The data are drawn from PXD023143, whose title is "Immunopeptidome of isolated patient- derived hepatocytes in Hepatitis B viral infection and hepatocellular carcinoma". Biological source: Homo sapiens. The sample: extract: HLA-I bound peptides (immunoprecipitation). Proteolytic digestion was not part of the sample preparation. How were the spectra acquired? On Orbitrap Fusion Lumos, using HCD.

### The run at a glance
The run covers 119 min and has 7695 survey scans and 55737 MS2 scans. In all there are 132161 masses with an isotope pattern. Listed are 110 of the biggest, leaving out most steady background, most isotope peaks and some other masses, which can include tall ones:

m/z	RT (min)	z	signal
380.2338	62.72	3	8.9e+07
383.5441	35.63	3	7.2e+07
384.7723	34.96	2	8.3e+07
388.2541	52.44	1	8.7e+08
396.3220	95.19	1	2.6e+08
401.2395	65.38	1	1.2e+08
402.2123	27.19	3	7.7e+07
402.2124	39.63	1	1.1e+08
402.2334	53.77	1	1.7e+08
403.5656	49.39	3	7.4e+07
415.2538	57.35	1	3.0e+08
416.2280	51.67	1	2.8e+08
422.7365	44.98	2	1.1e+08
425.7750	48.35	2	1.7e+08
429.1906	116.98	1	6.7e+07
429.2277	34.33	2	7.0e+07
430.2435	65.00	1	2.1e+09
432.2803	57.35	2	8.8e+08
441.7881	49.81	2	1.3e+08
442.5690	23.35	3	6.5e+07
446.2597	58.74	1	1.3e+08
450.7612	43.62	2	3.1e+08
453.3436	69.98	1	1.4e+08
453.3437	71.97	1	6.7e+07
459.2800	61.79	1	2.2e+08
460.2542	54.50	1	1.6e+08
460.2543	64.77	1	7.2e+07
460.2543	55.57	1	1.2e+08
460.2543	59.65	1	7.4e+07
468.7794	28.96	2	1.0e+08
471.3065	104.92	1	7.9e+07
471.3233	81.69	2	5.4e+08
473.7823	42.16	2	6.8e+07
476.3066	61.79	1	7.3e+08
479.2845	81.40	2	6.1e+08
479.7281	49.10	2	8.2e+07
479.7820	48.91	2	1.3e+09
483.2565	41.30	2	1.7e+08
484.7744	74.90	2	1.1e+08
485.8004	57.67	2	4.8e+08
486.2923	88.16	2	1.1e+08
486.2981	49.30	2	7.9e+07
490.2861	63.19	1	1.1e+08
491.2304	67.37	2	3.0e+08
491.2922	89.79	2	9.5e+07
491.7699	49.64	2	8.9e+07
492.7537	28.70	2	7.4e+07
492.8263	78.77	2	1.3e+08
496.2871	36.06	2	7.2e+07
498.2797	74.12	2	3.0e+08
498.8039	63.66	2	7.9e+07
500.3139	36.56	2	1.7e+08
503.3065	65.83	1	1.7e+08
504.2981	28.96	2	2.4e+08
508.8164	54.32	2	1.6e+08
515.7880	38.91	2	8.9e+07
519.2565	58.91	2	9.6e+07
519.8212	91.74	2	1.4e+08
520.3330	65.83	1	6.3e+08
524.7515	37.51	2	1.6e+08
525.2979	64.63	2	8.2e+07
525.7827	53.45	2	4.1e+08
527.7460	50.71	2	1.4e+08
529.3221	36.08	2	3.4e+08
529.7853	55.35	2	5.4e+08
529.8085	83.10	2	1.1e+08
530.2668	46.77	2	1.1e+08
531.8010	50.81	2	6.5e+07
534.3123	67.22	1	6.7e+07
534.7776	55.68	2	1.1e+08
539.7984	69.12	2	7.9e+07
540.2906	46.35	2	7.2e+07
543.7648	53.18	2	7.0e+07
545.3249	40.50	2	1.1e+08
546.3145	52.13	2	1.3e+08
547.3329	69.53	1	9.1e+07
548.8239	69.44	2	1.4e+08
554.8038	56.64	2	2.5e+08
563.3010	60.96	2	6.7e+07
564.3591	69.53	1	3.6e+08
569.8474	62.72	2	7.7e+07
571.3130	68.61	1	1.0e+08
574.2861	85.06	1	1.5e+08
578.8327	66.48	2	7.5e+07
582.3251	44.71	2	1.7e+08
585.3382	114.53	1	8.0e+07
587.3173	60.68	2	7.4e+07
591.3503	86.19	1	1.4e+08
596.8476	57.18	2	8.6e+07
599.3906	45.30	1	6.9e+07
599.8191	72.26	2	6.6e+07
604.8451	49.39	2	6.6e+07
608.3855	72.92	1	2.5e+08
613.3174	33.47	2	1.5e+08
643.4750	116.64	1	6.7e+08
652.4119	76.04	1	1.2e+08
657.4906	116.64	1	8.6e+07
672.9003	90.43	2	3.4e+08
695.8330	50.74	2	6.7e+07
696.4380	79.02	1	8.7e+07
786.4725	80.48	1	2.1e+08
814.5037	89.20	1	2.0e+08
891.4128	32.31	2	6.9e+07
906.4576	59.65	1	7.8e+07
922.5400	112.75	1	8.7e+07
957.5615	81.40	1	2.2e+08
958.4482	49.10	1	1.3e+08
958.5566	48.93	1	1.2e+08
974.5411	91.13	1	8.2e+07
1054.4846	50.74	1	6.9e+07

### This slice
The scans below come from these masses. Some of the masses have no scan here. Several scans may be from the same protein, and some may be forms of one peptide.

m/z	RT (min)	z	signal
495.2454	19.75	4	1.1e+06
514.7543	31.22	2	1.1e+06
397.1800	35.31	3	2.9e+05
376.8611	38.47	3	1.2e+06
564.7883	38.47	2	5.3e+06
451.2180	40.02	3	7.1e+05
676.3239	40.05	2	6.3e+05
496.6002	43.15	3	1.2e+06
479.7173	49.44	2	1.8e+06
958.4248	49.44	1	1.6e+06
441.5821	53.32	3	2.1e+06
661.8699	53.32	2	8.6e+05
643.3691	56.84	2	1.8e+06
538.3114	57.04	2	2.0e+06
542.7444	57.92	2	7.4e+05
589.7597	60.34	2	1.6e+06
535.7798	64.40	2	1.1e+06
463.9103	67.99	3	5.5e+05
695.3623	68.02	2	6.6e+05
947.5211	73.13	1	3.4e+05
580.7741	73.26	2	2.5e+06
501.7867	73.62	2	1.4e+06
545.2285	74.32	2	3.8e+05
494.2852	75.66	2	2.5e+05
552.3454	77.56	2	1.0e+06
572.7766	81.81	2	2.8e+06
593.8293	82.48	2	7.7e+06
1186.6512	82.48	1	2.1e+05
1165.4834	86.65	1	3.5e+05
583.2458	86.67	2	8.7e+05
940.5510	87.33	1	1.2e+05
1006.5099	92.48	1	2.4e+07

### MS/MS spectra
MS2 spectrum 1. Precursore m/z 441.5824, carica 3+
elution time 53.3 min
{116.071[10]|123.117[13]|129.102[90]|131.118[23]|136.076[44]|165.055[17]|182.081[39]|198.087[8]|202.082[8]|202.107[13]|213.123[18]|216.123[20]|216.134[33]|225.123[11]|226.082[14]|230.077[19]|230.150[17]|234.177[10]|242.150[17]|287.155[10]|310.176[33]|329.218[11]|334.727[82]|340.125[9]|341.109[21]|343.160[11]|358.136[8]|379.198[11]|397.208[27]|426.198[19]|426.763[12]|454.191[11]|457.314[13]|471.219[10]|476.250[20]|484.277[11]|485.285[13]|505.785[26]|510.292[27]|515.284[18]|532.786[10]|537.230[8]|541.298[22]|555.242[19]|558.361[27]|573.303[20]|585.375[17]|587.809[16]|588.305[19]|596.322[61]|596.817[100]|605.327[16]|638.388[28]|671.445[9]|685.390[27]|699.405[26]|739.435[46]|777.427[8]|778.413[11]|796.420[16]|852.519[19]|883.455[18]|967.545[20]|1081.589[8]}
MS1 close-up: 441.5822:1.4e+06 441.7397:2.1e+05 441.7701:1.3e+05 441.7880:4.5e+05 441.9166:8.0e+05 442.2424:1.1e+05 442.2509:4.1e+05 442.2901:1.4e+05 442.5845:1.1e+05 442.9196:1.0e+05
Identified fragments: 182.081: y1 | 310.176: y2 | 397.208: y3 | 510.292: y4 | 638.388: y5 | 739.435: y6 | 852.519: y7 | 426.763: y7++ | 967.545: y8 | 484.277: y8++ | 1081.589: y9 | 541.298: y9++ | 605.327: y10++ | 242.150: b2 | 471.219: b4 | 379.198: y3-H2O | 532.786: y9-NH3++ | 596.322: y10-H2O++ | 596.817: y10-NH3++ | 225.123: b2-NH3 | 454.191: b4-NH3 | 796.420: b7-NH3 | 202.082: int(ND-CO) | 216.134: int(SK) | 230.077: int(ND) | 230.150: int(TK) | 329.218: int(KLS) | 343.160: int(NDL) | 358.136: int(QND) | 457.314: int(KLSK) | 136.076: Y immonium
Proposed sequence: IQNDLTKLSKY 99%

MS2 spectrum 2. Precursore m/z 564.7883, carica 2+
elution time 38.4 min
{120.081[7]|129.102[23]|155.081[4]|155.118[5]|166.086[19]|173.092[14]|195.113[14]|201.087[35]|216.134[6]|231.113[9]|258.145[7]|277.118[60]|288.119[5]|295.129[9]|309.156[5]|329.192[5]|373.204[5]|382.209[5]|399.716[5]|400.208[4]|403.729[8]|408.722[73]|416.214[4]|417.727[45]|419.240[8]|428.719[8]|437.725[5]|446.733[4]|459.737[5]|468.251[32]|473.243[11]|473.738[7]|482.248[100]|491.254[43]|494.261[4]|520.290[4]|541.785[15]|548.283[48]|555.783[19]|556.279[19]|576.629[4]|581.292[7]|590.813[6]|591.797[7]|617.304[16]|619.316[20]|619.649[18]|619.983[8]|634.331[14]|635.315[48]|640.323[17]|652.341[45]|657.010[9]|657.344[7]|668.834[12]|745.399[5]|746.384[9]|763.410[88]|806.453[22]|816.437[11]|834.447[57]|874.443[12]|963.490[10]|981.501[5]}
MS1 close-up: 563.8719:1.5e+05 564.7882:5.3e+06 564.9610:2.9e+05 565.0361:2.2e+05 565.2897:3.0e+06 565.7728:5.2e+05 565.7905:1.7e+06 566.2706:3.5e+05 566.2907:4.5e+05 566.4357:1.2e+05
Identified fragments: 166.086: y1 | 295.129: y2 | 494.261: y4 | 581.292: y5 | 419.240: b3 | 548.283: b4 | 635.315: b5 | 763.410: b6 | 382.209: b6++ | 834.447: b7 | 417.727: b7++ | 963.490: b8 | 482.248: b8++ | 277.118: y2-H2O | 617.304: b5-H2O | 309.156: b5-H2O++ | 745.399: b6-H2O | 746.384: b6-NH3 | 373.204: b6-H2O++ | 816.437: b7-H2O | 408.722: b7-H2O++ | 473.243: b8-H2O++ | 473.738: b8-NH3++ | 520.290: a4 | 806.453: a7 | 555.783: precursor-H2O++ | 556.279: precursor-NH3++ | 173.092: int(AE-CO) | 201.087: int(AE) | 216.134: int(SK) | 416.214: int(ESKA) | 120.081: F immonium
Proposed sequence: RVYESKAEF 99%

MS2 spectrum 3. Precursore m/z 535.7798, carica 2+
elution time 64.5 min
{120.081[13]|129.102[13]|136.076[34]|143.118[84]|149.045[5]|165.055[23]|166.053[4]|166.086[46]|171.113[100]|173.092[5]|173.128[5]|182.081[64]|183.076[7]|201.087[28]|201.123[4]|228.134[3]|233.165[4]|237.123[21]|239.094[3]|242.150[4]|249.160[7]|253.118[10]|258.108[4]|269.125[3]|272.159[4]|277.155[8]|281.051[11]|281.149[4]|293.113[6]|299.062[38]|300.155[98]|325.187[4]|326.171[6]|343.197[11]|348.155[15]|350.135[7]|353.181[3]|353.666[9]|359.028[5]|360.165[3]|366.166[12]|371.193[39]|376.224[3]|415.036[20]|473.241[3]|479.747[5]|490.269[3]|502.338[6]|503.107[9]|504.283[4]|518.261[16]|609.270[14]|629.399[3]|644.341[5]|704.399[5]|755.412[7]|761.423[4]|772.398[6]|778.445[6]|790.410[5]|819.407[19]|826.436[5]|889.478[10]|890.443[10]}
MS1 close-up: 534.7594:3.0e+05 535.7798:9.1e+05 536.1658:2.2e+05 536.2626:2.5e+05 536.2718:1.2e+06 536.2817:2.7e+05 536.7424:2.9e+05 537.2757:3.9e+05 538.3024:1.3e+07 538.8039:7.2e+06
Identified fragments: 182.081: y1 | 502.338: b4 | 704.399: b6 | 761.423: b7 | 889.478: b8 | 293.113: y2-NH3 | 350.135: y3-NH3 | 120.081: F immonium | 136.076: Y immonium
Proposed sequence: KLFLSDGQY 90%; else YLVQGTQVY 5%

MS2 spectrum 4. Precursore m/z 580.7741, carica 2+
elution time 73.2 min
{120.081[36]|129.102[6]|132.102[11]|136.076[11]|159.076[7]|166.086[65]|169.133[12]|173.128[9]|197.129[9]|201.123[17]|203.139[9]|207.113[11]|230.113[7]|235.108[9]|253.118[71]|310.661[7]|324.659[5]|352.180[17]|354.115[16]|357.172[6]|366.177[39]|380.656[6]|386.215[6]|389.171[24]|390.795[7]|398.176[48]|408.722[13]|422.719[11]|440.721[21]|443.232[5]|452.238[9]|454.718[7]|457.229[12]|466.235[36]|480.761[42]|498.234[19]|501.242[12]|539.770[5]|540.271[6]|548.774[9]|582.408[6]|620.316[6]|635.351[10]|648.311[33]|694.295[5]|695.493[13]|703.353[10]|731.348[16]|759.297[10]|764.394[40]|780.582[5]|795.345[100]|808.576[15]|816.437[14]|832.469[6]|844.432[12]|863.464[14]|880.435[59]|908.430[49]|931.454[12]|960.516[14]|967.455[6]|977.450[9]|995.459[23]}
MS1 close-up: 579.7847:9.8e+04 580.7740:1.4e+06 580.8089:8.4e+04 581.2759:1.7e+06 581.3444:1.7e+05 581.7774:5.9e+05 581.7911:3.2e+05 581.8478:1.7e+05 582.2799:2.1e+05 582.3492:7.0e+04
Identified fragments: 166.086: y1 | 253.118: y2 | 230.113: b2 | 386.215: b3 | 501.242: b4 | 648.311: b5 | 324.659: b5++ | 795.345: b6 | 398.176: b6++ | 908.430: b7 | 454.718: b7++ | 995.459: b8 | 498.234: b8++ | 235.108: y2-H2O | 731.348: b6-CH4SO | 389.171: b6-H2O++ | 844.432: b7-CH4SO | 977.450: b8-H2O | 620.316: a5 | 880.435: a7 | 548.774: precursor-CH4SO++ | 173.128: int(LS-CO) | 201.123: int(LS) | 120.081: F immonium
Proposed sequence: TQRDFM[+15.9949]LSF 99%

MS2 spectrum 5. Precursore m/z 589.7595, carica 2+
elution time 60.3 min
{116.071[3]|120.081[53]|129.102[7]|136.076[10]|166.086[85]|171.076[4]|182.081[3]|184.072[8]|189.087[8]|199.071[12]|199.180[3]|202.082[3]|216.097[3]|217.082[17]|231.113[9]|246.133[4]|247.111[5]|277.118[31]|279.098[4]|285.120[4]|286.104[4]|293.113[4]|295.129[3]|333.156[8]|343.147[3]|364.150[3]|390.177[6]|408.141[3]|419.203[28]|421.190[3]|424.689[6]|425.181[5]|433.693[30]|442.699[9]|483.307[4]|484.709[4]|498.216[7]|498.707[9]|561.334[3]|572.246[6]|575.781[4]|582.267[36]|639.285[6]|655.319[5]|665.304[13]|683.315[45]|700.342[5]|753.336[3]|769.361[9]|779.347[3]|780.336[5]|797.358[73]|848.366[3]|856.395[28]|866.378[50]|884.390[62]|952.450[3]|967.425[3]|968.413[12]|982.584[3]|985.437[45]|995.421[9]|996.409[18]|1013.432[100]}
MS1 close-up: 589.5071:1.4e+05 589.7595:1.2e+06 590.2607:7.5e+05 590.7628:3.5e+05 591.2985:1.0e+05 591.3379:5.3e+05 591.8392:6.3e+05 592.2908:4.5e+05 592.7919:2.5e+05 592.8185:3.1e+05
Identified fragments: 166.086: y1 | 295.129: y2 | 419.203: b3 | 582.267: b4 | 683.315: b5 | 797.358: b6 | 884.390: b7 | 442.699: b7++ | 1013.432: b8 | 277.118: y2-H2O | 364.150: y3-H2O | 665.304: b5-H2O | 333.156: b5-H2O++ | 779.347: b6-H2O | 780.336: b6-NH3 | 390.177: b6-H2O++ | 866.378: b7-H2O | 433.693: b7-H2O++ | 995.421: b8-H2O | 996.409: b8-NH3 | 498.216: b8-H2O++ | 498.707: b8-NH3++ | 655.319: a5 | 769.361: a6 | 856.395: a7 | 985.437: a8 | 184.072: int(NS-H2O) | 189.087: int(SE-CO) | 199.071: int(SE-H2O) | 202.082: int(NS) | 216.097: int(TN) | 217.082: int(SE) | 279.098: int(DY) | 120.081: F immonium | 136.076: Y immonium
Proposed sequence: RFDYTNSEF 99%

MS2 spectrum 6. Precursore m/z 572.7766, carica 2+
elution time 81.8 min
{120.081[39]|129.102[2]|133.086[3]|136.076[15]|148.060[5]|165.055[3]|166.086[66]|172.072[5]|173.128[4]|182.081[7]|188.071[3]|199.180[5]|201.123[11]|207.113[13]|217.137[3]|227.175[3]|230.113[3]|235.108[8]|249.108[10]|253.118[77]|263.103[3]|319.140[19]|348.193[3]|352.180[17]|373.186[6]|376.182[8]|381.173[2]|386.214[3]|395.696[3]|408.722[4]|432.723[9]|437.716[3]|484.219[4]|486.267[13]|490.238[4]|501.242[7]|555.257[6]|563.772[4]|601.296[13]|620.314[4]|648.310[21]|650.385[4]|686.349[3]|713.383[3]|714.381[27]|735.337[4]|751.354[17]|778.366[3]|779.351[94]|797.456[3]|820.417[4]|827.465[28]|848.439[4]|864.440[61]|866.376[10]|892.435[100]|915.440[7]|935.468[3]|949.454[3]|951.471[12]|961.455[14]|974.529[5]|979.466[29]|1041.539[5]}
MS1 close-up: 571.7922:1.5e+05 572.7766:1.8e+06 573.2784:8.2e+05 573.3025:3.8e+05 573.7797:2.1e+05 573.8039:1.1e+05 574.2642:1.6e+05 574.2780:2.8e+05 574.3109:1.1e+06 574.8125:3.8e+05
Relative to scan 4, this peptide measures about 15.99 Da lighter. Shared peaks include scan 4's b2, b3, b4, b5, y1 and y2. Moved by the same mass, divided by the ion's charge: scan 4's b6 to 779.351, b7 to 892.435, b8 to 979.466, b8++ to 490.238.
Identified fragments: 166.086: y1 | 253.118: y2 | 915.440: y7 | 230.113: b2 | 386.214: b3 | 501.242: b4 | 648.310: b5 | 779.351: b6 | 892.435: b7 | 979.466: b8 | 490.238: b8++ | 235.108: y2-H2O | 348.193: y3-H2O | 484.219: b4-NH3 | 381.173: b6-H2O++ | 437.716: b7-H2O++ | 961.455: b8-H2O | 620.314: a5 | 751.354: a6 | 864.440: a7 | 951.471: a8 | 563.772: precursor-H2O++ | 173.128: int(LS-CO) | 201.123: int(LS) | 263.103: int(DF) | 120.081: F immonium
Proposed sequence: TQRDFMLSF 99%

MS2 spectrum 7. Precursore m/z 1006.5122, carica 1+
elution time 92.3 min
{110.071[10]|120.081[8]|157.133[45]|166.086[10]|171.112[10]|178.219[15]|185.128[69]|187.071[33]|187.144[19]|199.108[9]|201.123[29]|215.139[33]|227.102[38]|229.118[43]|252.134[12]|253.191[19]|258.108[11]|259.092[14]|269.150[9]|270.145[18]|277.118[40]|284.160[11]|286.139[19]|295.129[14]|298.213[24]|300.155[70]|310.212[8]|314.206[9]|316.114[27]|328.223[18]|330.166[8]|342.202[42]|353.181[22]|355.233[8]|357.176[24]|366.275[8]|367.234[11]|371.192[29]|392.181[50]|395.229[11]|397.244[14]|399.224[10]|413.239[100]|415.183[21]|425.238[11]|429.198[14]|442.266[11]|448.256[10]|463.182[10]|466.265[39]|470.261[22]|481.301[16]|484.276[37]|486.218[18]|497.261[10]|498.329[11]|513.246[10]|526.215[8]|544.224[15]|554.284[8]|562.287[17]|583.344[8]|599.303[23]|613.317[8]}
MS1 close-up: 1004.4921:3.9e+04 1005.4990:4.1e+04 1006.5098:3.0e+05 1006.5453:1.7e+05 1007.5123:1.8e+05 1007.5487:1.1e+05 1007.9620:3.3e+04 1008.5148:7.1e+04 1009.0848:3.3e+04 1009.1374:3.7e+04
Identified fragments: 166.086: y1 | 295.129: y2 | 185.128: b2 | 298.213: b3 | 413.239: b4 | 583.344: b6 | 277.118: y2-H2O | 463.182: y4-H2O | 395.229: b4-H2O | 157.133: a2 | 286.139: int(DLG) | 300.155: int(LGE) | 316.114: int(GEE) | 342.202: int(LID) | 399.224: int(IDLG) | 415.183: int(DLGE) | 429.198: int(LGEE) | 120.081: F immonium
Proposed sequence: ALIDLGEEF 80%

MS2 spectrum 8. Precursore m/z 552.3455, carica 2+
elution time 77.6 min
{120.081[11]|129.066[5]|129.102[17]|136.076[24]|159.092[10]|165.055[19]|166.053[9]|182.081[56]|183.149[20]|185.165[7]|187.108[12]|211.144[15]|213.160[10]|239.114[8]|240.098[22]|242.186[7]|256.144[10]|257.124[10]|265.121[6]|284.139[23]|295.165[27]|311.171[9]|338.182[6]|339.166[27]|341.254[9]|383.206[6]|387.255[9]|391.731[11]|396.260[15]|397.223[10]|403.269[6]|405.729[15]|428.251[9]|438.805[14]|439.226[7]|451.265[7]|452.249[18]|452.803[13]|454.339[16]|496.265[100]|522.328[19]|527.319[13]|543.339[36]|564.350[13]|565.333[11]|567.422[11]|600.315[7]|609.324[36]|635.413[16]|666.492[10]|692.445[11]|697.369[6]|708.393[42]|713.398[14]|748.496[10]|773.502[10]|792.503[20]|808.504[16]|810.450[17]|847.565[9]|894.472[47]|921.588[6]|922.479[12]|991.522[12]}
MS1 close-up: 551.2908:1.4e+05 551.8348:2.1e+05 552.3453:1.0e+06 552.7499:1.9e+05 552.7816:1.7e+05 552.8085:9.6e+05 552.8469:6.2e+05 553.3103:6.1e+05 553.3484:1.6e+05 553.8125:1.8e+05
Identified fragments: 182.081: y1 | 295.165: y2 | 522.328: y4 | 635.413: y5 | 748.496: y6 | 847.565: y7 | 257.124: b2 | 239.114: b2-H2O | 240.098: b2-NH3 | 338.182: b3-H2O | 339.166: b3-NH3 | 451.265: b4-H2O | 452.249: b4-NH3 | 564.350: b5-H2O | 565.333: b5-NH3 | 692.445: b6-H2O | 792.503: b7-NH3 | 396.260: b7-H2O++ | 452.803: b8-H2O++ | 543.339: precursor-H2O++ | 341.254: int(LKV) | 454.339: int(VLLK) | 136.076: Y immonium
Proposed sequence: QQVLLKVLY 99%
Probably co-isolated: LPWVGKELY, 2+, precursor 552.81. Ions: 211.144: b2 | 397.223: b3 | 609.324: y5 | 708.393: y6 | 810.450: b7 | 894.472: y7 | 991.522: y8

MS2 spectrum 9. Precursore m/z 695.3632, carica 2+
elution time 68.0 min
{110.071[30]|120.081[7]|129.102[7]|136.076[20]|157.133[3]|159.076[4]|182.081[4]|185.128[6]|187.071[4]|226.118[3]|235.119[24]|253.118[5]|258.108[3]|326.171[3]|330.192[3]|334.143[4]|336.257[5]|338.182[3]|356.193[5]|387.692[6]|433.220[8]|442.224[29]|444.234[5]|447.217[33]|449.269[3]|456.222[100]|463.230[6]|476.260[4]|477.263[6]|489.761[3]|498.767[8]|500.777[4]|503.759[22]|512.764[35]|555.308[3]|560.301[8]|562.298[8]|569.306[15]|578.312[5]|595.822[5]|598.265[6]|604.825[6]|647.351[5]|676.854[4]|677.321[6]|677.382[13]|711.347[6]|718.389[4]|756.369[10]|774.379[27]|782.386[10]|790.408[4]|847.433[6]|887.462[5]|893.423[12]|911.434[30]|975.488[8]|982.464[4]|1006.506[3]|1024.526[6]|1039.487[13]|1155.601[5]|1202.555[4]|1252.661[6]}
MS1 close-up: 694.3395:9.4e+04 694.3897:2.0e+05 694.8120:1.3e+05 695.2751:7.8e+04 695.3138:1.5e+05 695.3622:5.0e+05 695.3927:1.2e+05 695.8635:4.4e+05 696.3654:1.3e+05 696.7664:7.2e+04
Identified fragments: 182.081: y1 | 253.118: y2 | 1155.601: y10 | 1252.661: y11 | 235.119: b2 | 463.230: b4 | 562.298: b5 | 774.379: b7 | 387.692: b7++ | 911.434: b8 | 456.222: b8++ | 1024.526: b9 | 512.764: b9++ | 569.306: b10++ | 604.825: b11++ | 330.192: b3-H2O | 756.369: b7-H2O | 893.423: b8-H2O | 447.217: b8-H2O++ | 1006.506: b9-H2O | 503.759: b9-H2O++ | 560.301: b10-H2O++ | 595.822: b11-H2O++ | 157.133: int(IA-CO) | 185.128: int(IA) | 326.171: int(PLD) | 647.351: int(PDHIIA) | 110.071: H immonium | 136.076: Y immonium
Proposed sequence: HPLDVPDHIIAY 99%

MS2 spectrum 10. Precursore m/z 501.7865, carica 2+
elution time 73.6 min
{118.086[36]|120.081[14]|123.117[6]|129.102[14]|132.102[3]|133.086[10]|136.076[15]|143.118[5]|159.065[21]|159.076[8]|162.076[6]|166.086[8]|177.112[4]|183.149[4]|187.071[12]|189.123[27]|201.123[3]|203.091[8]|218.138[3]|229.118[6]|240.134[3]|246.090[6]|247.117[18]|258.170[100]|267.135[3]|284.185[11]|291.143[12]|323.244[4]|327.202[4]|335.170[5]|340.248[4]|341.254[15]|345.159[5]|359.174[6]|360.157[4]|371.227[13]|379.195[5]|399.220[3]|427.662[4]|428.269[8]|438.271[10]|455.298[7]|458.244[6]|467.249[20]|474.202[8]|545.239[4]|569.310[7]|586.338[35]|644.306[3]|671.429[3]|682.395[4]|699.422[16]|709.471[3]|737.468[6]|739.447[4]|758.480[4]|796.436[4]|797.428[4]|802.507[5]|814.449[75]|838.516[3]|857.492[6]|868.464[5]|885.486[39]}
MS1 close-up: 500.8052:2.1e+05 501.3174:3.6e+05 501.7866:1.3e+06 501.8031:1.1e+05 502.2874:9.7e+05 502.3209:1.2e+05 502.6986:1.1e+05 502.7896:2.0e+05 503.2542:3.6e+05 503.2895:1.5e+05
Identified fragments: 118.086: y1 | 189.123: y2 | 341.254: b3 | 455.298: b4 | 586.338: b5 | 699.422: b6 | 814.449: b7 | 885.486: b8 | 399.220: y4-H2O | 644.306: y6-H2O | 323.244: b3-H2O | 438.271: b4-NH3 | 569.310: b5-NH3 | 682.395: b6-NH3 | 796.436: b7-H2O | 797.428: b7-NH3 | 868.464: b8-NH3 | 671.429: a6 | 857.492: a8 | 159.076: int(DA-CO) | 187.071: int(DA) | 201.123: int(LD-CO) | 229.118: int(LD) | 246.090: int(NM) | 327.202: int(LVN) | 345.159: int(VNM) | 359.174: int(NML) | 360.157: int(MLD) | 458.244: int(LVNM) | 474.202: int(NMLD)
Proposed sequence: KLVNMLDAV 99%

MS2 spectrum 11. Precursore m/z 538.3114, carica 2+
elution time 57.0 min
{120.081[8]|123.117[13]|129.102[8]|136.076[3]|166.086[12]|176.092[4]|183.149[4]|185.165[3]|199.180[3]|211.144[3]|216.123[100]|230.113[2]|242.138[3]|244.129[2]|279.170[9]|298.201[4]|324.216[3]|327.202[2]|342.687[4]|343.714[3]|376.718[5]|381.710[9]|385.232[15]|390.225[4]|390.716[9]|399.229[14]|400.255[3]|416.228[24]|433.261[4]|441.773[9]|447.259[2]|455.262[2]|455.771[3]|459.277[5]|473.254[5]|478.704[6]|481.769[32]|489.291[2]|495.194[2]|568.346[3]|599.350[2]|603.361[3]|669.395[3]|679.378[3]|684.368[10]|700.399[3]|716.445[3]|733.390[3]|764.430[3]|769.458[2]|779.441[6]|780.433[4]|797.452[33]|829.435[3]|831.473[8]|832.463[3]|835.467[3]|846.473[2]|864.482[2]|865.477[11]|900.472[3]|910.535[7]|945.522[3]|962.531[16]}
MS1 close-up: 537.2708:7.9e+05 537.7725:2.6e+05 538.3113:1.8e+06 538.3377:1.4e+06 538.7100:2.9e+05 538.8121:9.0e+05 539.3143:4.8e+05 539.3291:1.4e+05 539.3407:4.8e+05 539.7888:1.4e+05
Identified fragments: 166.086: y1 | 279.170: y2 | 764.430: y6 | 865.477: y7 | 962.531: y8 | 481.769: y8++ | 211.144: b2 | 568.346: b5 | 669.395: b6 | 797.452: b7 | 399.229: b7++ | 910.535: b8 | 455.771: b8++ | 473.254: y8-NH3++ | 779.441: b7-H2O | 390.225: b7-H2O++ | 390.716: b7-NH3++ | 447.259: b8-NH3++ | 183.149: a2 | 769.458: a7 | 327.202: int(PTK) | 455.262: int(PTKQ) | 684.368: int(PTKQTQ) | 120.081: F immonium
Proposed sequence: IPTKQTQIF 99%

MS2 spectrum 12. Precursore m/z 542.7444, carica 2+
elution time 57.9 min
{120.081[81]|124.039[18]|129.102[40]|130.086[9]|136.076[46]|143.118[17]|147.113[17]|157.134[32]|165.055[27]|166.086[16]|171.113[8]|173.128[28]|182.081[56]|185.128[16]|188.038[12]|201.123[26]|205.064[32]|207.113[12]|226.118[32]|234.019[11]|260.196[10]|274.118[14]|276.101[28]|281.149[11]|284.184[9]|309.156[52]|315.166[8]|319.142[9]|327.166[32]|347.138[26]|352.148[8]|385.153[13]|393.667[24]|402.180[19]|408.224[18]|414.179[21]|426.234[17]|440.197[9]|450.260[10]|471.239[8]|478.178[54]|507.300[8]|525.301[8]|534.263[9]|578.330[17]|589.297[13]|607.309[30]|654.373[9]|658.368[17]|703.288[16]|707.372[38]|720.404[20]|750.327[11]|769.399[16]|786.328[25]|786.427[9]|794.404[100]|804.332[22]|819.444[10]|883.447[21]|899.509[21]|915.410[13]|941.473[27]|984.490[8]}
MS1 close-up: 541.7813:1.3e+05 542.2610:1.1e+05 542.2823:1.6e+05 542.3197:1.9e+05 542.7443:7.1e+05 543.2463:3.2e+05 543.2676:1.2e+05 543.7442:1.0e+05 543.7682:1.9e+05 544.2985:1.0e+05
Identified fragments: 182.081: y1 | 281.149: y2 | 607.309: y5 | 205.064: b2 | 276.101: b3 | 347.138: b4 | 478.178: b5 | 703.288: b7 | 804.332: b8 | 589.297: y5-H2O | 414.179: b5-CH4SO | 786.328: b8-H2O | 319.142: a4 | 309.156: int(PQT-H2O) | 327.166: int(PQT) | 426.234: int(PQTV) | 136.076: Y immonium
Proposed sequence: GM[+15.9949]AAMPQTVY 99%

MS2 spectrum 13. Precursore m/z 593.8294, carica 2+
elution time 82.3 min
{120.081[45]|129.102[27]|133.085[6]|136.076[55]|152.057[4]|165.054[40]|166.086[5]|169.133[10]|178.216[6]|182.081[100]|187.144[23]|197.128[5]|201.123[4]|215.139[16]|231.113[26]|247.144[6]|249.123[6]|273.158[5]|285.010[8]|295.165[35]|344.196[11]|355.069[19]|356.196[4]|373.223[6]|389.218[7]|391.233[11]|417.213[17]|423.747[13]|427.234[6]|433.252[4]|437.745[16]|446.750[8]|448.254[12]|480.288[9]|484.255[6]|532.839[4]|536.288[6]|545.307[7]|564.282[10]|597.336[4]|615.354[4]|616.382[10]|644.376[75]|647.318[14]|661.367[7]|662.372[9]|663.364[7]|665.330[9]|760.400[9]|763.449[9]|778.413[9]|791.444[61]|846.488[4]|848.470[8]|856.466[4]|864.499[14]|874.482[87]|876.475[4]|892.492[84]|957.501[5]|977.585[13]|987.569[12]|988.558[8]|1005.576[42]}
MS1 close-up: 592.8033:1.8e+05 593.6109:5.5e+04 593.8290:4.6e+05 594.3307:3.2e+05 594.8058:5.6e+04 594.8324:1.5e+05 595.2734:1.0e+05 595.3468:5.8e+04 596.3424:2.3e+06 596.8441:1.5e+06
Identified fragments: 182.081: y1 | 295.165: y2 | 391.233: b3 | 448.254: b4 | 545.307: b5 | 273.158: b5++ | 644.376: b6 | 791.444: b7 | 892.492: b8 | 446.750: b8++ | 1005.576: b9 | 778.413: y7-H2O | 373.223: b3-H2O | 874.482: b8-H2O | 437.745: b8-H2O++ | 987.569: b9-H2O | 988.558: b9-NH3 | 616.382: a6 | 763.449: a7 | 864.499: a8 | 977.585: a9 | 169.133: int(PV-CO) | 187.144: int(TL-CO) | 197.128: int(PV) | 215.139: int(TL) | 231.113: int(FT-H2O) | 247.144: int(VF) | 249.123: int(FT) | 344.196: int(PVF) | 417.213: int(VYGP) | 120.081: F immonium | 136.076: Y immonium
Proposed sequence: KVYGPVFTLY 99%

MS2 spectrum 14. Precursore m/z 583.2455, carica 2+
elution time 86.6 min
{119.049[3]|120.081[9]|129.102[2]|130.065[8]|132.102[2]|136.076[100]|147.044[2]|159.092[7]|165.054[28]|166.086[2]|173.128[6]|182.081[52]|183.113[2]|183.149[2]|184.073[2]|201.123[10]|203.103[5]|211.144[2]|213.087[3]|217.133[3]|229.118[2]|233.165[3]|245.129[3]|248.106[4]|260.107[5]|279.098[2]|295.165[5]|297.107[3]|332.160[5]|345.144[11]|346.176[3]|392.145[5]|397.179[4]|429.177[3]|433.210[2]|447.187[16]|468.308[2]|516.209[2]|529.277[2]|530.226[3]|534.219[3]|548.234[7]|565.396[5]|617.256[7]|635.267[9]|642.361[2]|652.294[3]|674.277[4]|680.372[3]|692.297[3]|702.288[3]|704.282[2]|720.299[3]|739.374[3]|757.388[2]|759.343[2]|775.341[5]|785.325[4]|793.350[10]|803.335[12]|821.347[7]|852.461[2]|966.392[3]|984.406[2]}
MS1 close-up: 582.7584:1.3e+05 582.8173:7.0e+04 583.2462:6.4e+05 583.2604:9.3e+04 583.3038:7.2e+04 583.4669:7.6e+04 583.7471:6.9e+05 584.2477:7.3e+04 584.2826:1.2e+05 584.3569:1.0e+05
Identified fragments: 182.081: y1 | 345.144: y2 | 346.176: b3 | 433.210: b4 | 548.234: b5 | 635.267: b6 | 821.347: b7 | 984.406: b8 | 530.226: b5-H2O | 617.256: b6-H2O | 803.335: b7-H2O | 966.392: b8-H2O | 793.350: a7 | 217.133: int(PF-CO) | 245.129: int(PF) | 332.160: int(PFS) | 447.187: int(PFSD) | 534.219: int(PFSDS) | 720.299: int(PFSDSW) | 120.081: F immonium | 136.076: Y immonium | 159.092: W immonium
Proposed sequence: TPFSDSWYY 99%

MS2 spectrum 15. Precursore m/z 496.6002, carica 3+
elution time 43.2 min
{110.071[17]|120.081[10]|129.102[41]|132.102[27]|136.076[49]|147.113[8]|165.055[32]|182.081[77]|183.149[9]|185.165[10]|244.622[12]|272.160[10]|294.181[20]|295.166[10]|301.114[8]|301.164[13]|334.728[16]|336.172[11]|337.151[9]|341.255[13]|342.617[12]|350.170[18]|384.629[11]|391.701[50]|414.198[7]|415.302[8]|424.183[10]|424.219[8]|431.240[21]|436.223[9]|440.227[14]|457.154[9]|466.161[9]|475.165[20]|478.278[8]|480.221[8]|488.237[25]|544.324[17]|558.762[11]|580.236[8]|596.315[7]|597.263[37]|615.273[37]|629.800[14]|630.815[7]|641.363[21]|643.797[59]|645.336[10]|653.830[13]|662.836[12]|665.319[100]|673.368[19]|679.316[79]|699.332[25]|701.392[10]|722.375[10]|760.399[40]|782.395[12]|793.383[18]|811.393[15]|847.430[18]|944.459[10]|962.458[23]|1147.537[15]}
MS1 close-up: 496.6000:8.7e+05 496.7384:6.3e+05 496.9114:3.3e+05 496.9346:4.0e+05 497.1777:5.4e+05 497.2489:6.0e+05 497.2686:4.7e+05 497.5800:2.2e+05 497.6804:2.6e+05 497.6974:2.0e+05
Identified fragments: 147.113: y1 | 294.181: y2 | 431.240: y3 | 544.324: y4 | 673.368: y5 | 760.399: y6 | 847.430: y7 | 424.219: y7++ | 962.458: y8 | 1147.537: y10 | 630.815: y11++ | 341.255: b3 | 641.363: b6 | 129.102: y1-H2O | 662.836: b12-NH3++ | 301.114: int(GQD) | 414.198: int(IGQD) | 110.071: H immonium | 120.081: F immonium
Proposed sequence: KVIGQDSSEIHFK 99%

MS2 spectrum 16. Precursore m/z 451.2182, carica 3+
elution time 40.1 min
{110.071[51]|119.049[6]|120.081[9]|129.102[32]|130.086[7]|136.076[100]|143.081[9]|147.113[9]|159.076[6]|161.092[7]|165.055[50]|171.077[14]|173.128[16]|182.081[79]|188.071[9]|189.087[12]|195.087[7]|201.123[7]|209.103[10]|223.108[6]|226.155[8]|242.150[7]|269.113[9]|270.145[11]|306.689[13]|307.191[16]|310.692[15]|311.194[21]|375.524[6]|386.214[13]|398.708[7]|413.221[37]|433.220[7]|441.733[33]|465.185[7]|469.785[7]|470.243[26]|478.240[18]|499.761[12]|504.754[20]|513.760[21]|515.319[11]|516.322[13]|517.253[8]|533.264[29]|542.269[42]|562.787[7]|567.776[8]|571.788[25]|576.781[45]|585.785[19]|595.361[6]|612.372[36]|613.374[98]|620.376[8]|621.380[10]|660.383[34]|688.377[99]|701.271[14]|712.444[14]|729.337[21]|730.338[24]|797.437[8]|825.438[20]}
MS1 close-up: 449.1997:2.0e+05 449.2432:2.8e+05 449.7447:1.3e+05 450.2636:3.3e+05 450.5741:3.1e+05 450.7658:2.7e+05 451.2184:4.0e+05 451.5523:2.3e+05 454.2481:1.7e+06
Identified fragments: 182.081: y1 | 269.113: y2 | 478.240: b4 | 688.377: b6 | 825.438: b7 | 413.221: b7++ | 441.733: b8++ | 470.243: b9++ | 513.760: b10++ | 542.269: b11++ | 585.785: b12++ | 433.220: b8-NH3++ | 504.754: b10-H2O++ | 533.264: b11-H2O++ | 576.781: b12-H2O++ | 660.383: a6 | 797.437: a7 | 195.087: int(HG) | 110.071: H immonium | 136.076: Y immonium
Proposed sequence: RAYSPLHGGSGSY 99%
Probably co-isolated: RTQMPDPKTFK, 3+, precursor 450.24. Ions: 147.113: y1 | 386.214: b3 | 517.253: b4 | 620.376: y5 | 729.337: b6

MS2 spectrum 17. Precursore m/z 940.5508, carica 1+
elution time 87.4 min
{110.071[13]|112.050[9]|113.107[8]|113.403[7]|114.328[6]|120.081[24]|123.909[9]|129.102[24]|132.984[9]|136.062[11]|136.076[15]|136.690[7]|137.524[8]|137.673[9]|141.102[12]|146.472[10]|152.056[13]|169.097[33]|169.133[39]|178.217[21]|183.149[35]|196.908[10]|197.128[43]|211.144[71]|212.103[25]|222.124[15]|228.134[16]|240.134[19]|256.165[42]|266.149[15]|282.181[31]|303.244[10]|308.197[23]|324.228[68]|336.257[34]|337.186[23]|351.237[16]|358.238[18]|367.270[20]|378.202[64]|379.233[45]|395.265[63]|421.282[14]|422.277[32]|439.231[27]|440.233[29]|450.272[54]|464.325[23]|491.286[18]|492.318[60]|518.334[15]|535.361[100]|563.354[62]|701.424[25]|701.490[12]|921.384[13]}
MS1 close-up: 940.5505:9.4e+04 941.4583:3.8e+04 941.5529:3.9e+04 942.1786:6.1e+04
Identified fragments: 378.202: y3 | 491.286: y4 | 701.424: y6 | 169.097: b2 | 240.134: b3 | 337.186: b4 | 450.272: b5 | 563.354: b6 | 141.102: a2 | 422.277: a5 | 535.361: a6 | 266.149: int(PAP) | 282.181: int(APL) | 324.228: int(PLL) | 379.233: int(PAPL) | 395.265: int(APLL) | 421.282: int(PLLP) | 492.318: int(PAPLL) | 136.076: Y immonium
Proposed sequence: APAPLLPVY 99%

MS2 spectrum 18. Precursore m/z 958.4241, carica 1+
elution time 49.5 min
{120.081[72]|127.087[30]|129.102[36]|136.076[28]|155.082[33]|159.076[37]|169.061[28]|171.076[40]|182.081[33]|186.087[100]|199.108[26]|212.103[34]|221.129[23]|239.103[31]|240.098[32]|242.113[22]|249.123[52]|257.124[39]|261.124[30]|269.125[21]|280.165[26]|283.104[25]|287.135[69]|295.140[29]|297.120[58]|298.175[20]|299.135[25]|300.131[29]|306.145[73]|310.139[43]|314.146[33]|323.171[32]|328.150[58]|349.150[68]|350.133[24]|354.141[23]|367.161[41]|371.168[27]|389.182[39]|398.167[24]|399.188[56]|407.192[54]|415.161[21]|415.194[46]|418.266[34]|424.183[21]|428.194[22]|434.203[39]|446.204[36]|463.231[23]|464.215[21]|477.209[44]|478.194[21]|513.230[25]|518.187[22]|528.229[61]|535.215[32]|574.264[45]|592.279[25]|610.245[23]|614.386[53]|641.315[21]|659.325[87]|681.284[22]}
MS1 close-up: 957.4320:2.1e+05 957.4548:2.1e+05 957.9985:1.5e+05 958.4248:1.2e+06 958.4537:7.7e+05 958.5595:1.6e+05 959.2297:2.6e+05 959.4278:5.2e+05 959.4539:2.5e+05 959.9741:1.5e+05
Identified fragments: 182.081: y1 | 239.103: y2 | 367.161: y3 | 159.076: b2 | 306.145: b3 | 407.192: b4 | 464.215: b5 | 349.150: y3-H2O | 477.209: y4-H2O | 478.194: y4-NH3 | 535.215: y5-NH3 | 389.182: b4-H2O | 446.204: b5-H2O | 574.264: b6-H2O | 269.125: int(TGQ-H2O) | 287.135: int(TGQ) | 314.146: int(GQQ) | 371.168: int(GQQG) | 415.194: int(TGQQ) | 434.203: int(FTGQ) | 120.081: F immonium | 136.076: Y immonium
Proposed sequence: SAFTGQQGY 99%

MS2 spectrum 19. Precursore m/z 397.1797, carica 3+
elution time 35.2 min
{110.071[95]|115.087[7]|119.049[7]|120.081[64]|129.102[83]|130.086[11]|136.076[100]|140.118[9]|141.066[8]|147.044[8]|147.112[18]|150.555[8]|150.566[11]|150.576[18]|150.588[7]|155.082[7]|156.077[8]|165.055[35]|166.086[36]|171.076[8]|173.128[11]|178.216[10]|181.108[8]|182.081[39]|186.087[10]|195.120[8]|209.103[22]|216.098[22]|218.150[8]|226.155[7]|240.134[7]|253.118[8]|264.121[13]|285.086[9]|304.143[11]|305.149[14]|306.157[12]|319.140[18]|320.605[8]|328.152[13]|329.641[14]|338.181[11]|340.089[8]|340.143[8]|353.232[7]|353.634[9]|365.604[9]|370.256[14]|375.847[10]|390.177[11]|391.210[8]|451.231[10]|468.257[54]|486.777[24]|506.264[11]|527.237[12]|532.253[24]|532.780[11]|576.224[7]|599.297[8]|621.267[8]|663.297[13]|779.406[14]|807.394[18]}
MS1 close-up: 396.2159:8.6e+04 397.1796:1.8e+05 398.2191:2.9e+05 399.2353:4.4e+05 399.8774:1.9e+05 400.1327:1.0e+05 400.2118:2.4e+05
Identified fragments: 182.081: y1 | 319.140: y2 | 390.177: y3 | 527.237: y4 | 264.121: y4++ | 329.641: y5++ | 304.143: b2 | 532.253: b4 | 663.297: b5 | 353.232: b3-CH4SO | 468.257: b4-CH4SO | 599.297: b5-CH4SO | 807.394: b7-CH4SO | 375.847: precursor-CH4SO+++ | 340.143: int(MHA) | 110.071: H immonium | 136.076: Y immonium
Proposed sequence: RM[+15.9949]IDMHAHY 99%

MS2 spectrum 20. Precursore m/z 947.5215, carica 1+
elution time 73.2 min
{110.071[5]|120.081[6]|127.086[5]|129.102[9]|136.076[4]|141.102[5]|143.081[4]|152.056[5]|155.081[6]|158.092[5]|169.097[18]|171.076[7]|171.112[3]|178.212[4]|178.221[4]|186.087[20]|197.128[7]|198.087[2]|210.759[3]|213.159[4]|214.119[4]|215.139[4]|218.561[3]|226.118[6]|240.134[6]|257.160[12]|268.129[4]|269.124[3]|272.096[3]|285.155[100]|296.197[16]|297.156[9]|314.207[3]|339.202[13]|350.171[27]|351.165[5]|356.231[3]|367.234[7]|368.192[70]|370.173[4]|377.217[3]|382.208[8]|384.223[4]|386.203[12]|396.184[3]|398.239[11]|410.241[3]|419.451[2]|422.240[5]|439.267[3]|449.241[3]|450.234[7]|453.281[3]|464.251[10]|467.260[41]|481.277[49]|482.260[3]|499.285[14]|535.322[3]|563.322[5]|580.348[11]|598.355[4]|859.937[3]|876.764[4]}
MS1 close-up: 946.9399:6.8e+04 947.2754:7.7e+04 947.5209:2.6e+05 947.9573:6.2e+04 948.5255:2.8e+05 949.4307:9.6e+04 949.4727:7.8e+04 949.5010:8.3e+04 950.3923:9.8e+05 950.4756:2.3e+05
Identified fragments: 350.171: y3 | 449.241: y4 | 186.087: b2 | 285.155: b3 | 398.239: b4 | 499.285: b5 | 598.355: b6 | 481.277: b5-H2O | 482.260: b5-NH3 | 580.348: b6-H2O | 158.092: a2 | 257.160: a3 | 141.102: int(PA-CO) | 169.097: int(PA) | 171.112: int(AV) | 197.128: int(VP) | 213.159: int(VI) | 215.139: int(IT) | 296.197: int(VIT-H2O) | 314.207: int(VIT) | 136.076: Y immonium
Proposed sequence: NAVITVPAY 95%

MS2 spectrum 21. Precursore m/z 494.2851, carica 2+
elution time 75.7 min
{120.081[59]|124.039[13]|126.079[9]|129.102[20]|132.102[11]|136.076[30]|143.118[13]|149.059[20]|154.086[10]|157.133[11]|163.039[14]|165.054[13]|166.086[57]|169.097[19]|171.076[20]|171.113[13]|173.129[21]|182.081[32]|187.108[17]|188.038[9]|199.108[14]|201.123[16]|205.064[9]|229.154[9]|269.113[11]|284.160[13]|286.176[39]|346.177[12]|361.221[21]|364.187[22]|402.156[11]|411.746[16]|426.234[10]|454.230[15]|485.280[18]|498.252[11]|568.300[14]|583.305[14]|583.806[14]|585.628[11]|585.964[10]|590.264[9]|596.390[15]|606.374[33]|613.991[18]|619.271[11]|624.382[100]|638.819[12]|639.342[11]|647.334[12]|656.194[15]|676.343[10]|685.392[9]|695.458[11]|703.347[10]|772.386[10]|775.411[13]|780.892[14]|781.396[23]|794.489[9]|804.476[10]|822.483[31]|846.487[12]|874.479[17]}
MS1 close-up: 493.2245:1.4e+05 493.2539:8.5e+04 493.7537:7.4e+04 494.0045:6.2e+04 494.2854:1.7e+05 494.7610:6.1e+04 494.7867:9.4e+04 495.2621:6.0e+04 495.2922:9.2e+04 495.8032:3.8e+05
Identified fragments: 166.086: y1 | 364.187: y3 | 171.113: b2 | 624.382: b6 | 361.221: b7++ | 822.483: b8 | 411.746: b8++ | 346.177: y3-H2O | 606.374: b6-H2O | 804.476: b8-H2O | 143.118: a2 | 596.390: a6 | 794.489: a8 | 485.280: precursor-H2O++ | 120.081: F immonium
Proposed sequence: GLRLPSPTF 98%

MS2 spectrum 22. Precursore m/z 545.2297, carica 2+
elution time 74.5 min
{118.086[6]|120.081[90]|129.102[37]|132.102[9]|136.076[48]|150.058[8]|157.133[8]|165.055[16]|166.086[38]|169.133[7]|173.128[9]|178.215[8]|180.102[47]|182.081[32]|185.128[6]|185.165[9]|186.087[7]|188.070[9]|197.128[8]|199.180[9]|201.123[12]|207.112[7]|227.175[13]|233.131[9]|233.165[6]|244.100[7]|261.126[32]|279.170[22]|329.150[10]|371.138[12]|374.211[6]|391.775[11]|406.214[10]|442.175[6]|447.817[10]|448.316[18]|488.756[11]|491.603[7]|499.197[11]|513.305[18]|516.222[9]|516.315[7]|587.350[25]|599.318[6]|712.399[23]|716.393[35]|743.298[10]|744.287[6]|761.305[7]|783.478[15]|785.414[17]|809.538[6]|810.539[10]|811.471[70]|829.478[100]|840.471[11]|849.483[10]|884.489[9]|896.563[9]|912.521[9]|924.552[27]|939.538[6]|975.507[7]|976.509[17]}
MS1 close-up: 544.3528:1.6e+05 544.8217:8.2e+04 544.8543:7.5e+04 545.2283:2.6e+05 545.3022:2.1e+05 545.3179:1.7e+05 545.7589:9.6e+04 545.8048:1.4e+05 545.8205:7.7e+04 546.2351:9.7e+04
Identified fragments: 182.081: y1 | 329.150: y2 | 516.222: b5 | 761.305: b7 | 371.138: b3-NH3 | 442.175: b4-NH3 | 499.197: b5-NH3 | 743.298: b7-H2O | 744.287: b7-NH3 | 120.081: F immonium | 136.076: Y immonium
Proposed sequence: QQMAGMNFY 90%

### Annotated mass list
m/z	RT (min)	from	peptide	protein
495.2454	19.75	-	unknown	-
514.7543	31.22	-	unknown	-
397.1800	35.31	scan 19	RM[+15.9949]IDMHAHY	KIAA1217
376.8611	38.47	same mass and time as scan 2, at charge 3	RVYESKAEF	CLUH
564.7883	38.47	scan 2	RVYESKAEF	CLUH
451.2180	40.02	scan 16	RAYSPLHGGSGSY	SARAF
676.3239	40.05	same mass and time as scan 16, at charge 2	RAYSPLHGGSGSY	SARAF
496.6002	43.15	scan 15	KVIGQDSSEIHFK	SUMO1
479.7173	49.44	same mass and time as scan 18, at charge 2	SAFTGQQGY	SARAF
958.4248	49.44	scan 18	SAFTGQQGY	SARAF
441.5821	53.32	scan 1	IQNDLTKLSKY	CAVIN2
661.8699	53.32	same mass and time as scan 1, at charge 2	IQNDLTKLSKY	CAVIN2
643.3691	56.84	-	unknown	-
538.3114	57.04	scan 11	IPTKQTQIF	HSPA1A (or a close relative)
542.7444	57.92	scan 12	GM[+15.9949]AAMPQTVY	SMAP2
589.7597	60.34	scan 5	RFDYTNSEF	CYP2U1
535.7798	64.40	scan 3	KLFLSDGQY	SARAF
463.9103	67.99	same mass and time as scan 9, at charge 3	HPLDVPDHIIAY	KIAA1217
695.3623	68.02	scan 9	HPLDVPDHIIAY	KIAA1217
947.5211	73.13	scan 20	NAVITVPAY	HSPA1A (or a close relative)
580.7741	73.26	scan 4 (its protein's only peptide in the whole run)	TQRDFM[+15.9949]LSF	SMARCD2 (rests on one peptide)
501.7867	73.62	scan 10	KLVNMLDAV	CAVIN2
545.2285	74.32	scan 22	QQMAGMNFY	SMAP2
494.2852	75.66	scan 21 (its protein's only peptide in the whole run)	GLRLPSPTF	KDM7A (rests on one peptide)
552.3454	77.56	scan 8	QQVLLKVLY	IPO7
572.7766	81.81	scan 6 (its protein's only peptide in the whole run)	TQRDFMLSF	SMARCD2 (rests on one peptide)
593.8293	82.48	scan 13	KVYGPVFTLY	CYP2C9
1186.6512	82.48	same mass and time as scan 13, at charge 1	KVYGPVFTLY	CYP2C9
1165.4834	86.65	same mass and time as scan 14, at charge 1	TPFSDSWYY	SARAF
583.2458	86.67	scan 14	TPFSDSWYY	SARAF
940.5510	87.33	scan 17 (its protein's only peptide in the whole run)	APAPLLPVY	GGT7 (rests on one peptide)
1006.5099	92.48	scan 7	ALIDLGEEF (uncertain)	CYP2C9 (or a close relative), if the peptide is right

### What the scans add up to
- Scans 1 and 10: 2 peptides of Caveolae-associated protein 2 (CAVIN2, O95810). These scans cover residues 64-72 and 93-103 of its 425 residues.
- Scans 3, 14, 16 and 18: 4 peptides of Store-operated calcium entry-associated regulatory factor (SARAF, Q96BY9). These scans cover residues 191-199, 248-256, 284-292 and 305-317 of its 339 residues.
- Scans 9 and 19: 2 peptides of Sickle tail protein homolog (KIAA1217, Q5T5P2). These scans cover residues 413-424 and 482-490 of its 1943 residues.
- Scans 11 and 20: 2 peptides of Heat shock 70 kDa protein 1A (HSPA1A, P0DMV8). These scans cover residues 141-149 and 420-428 of its 641 residues. Each could also come from a close relative.
- Scans 12 and 22: 2 peptides of Stromal membrane-associated protein 2 (SMAP2, Q8WU79). These scans cover residues 365-374 and 391-399 of its 429 residues.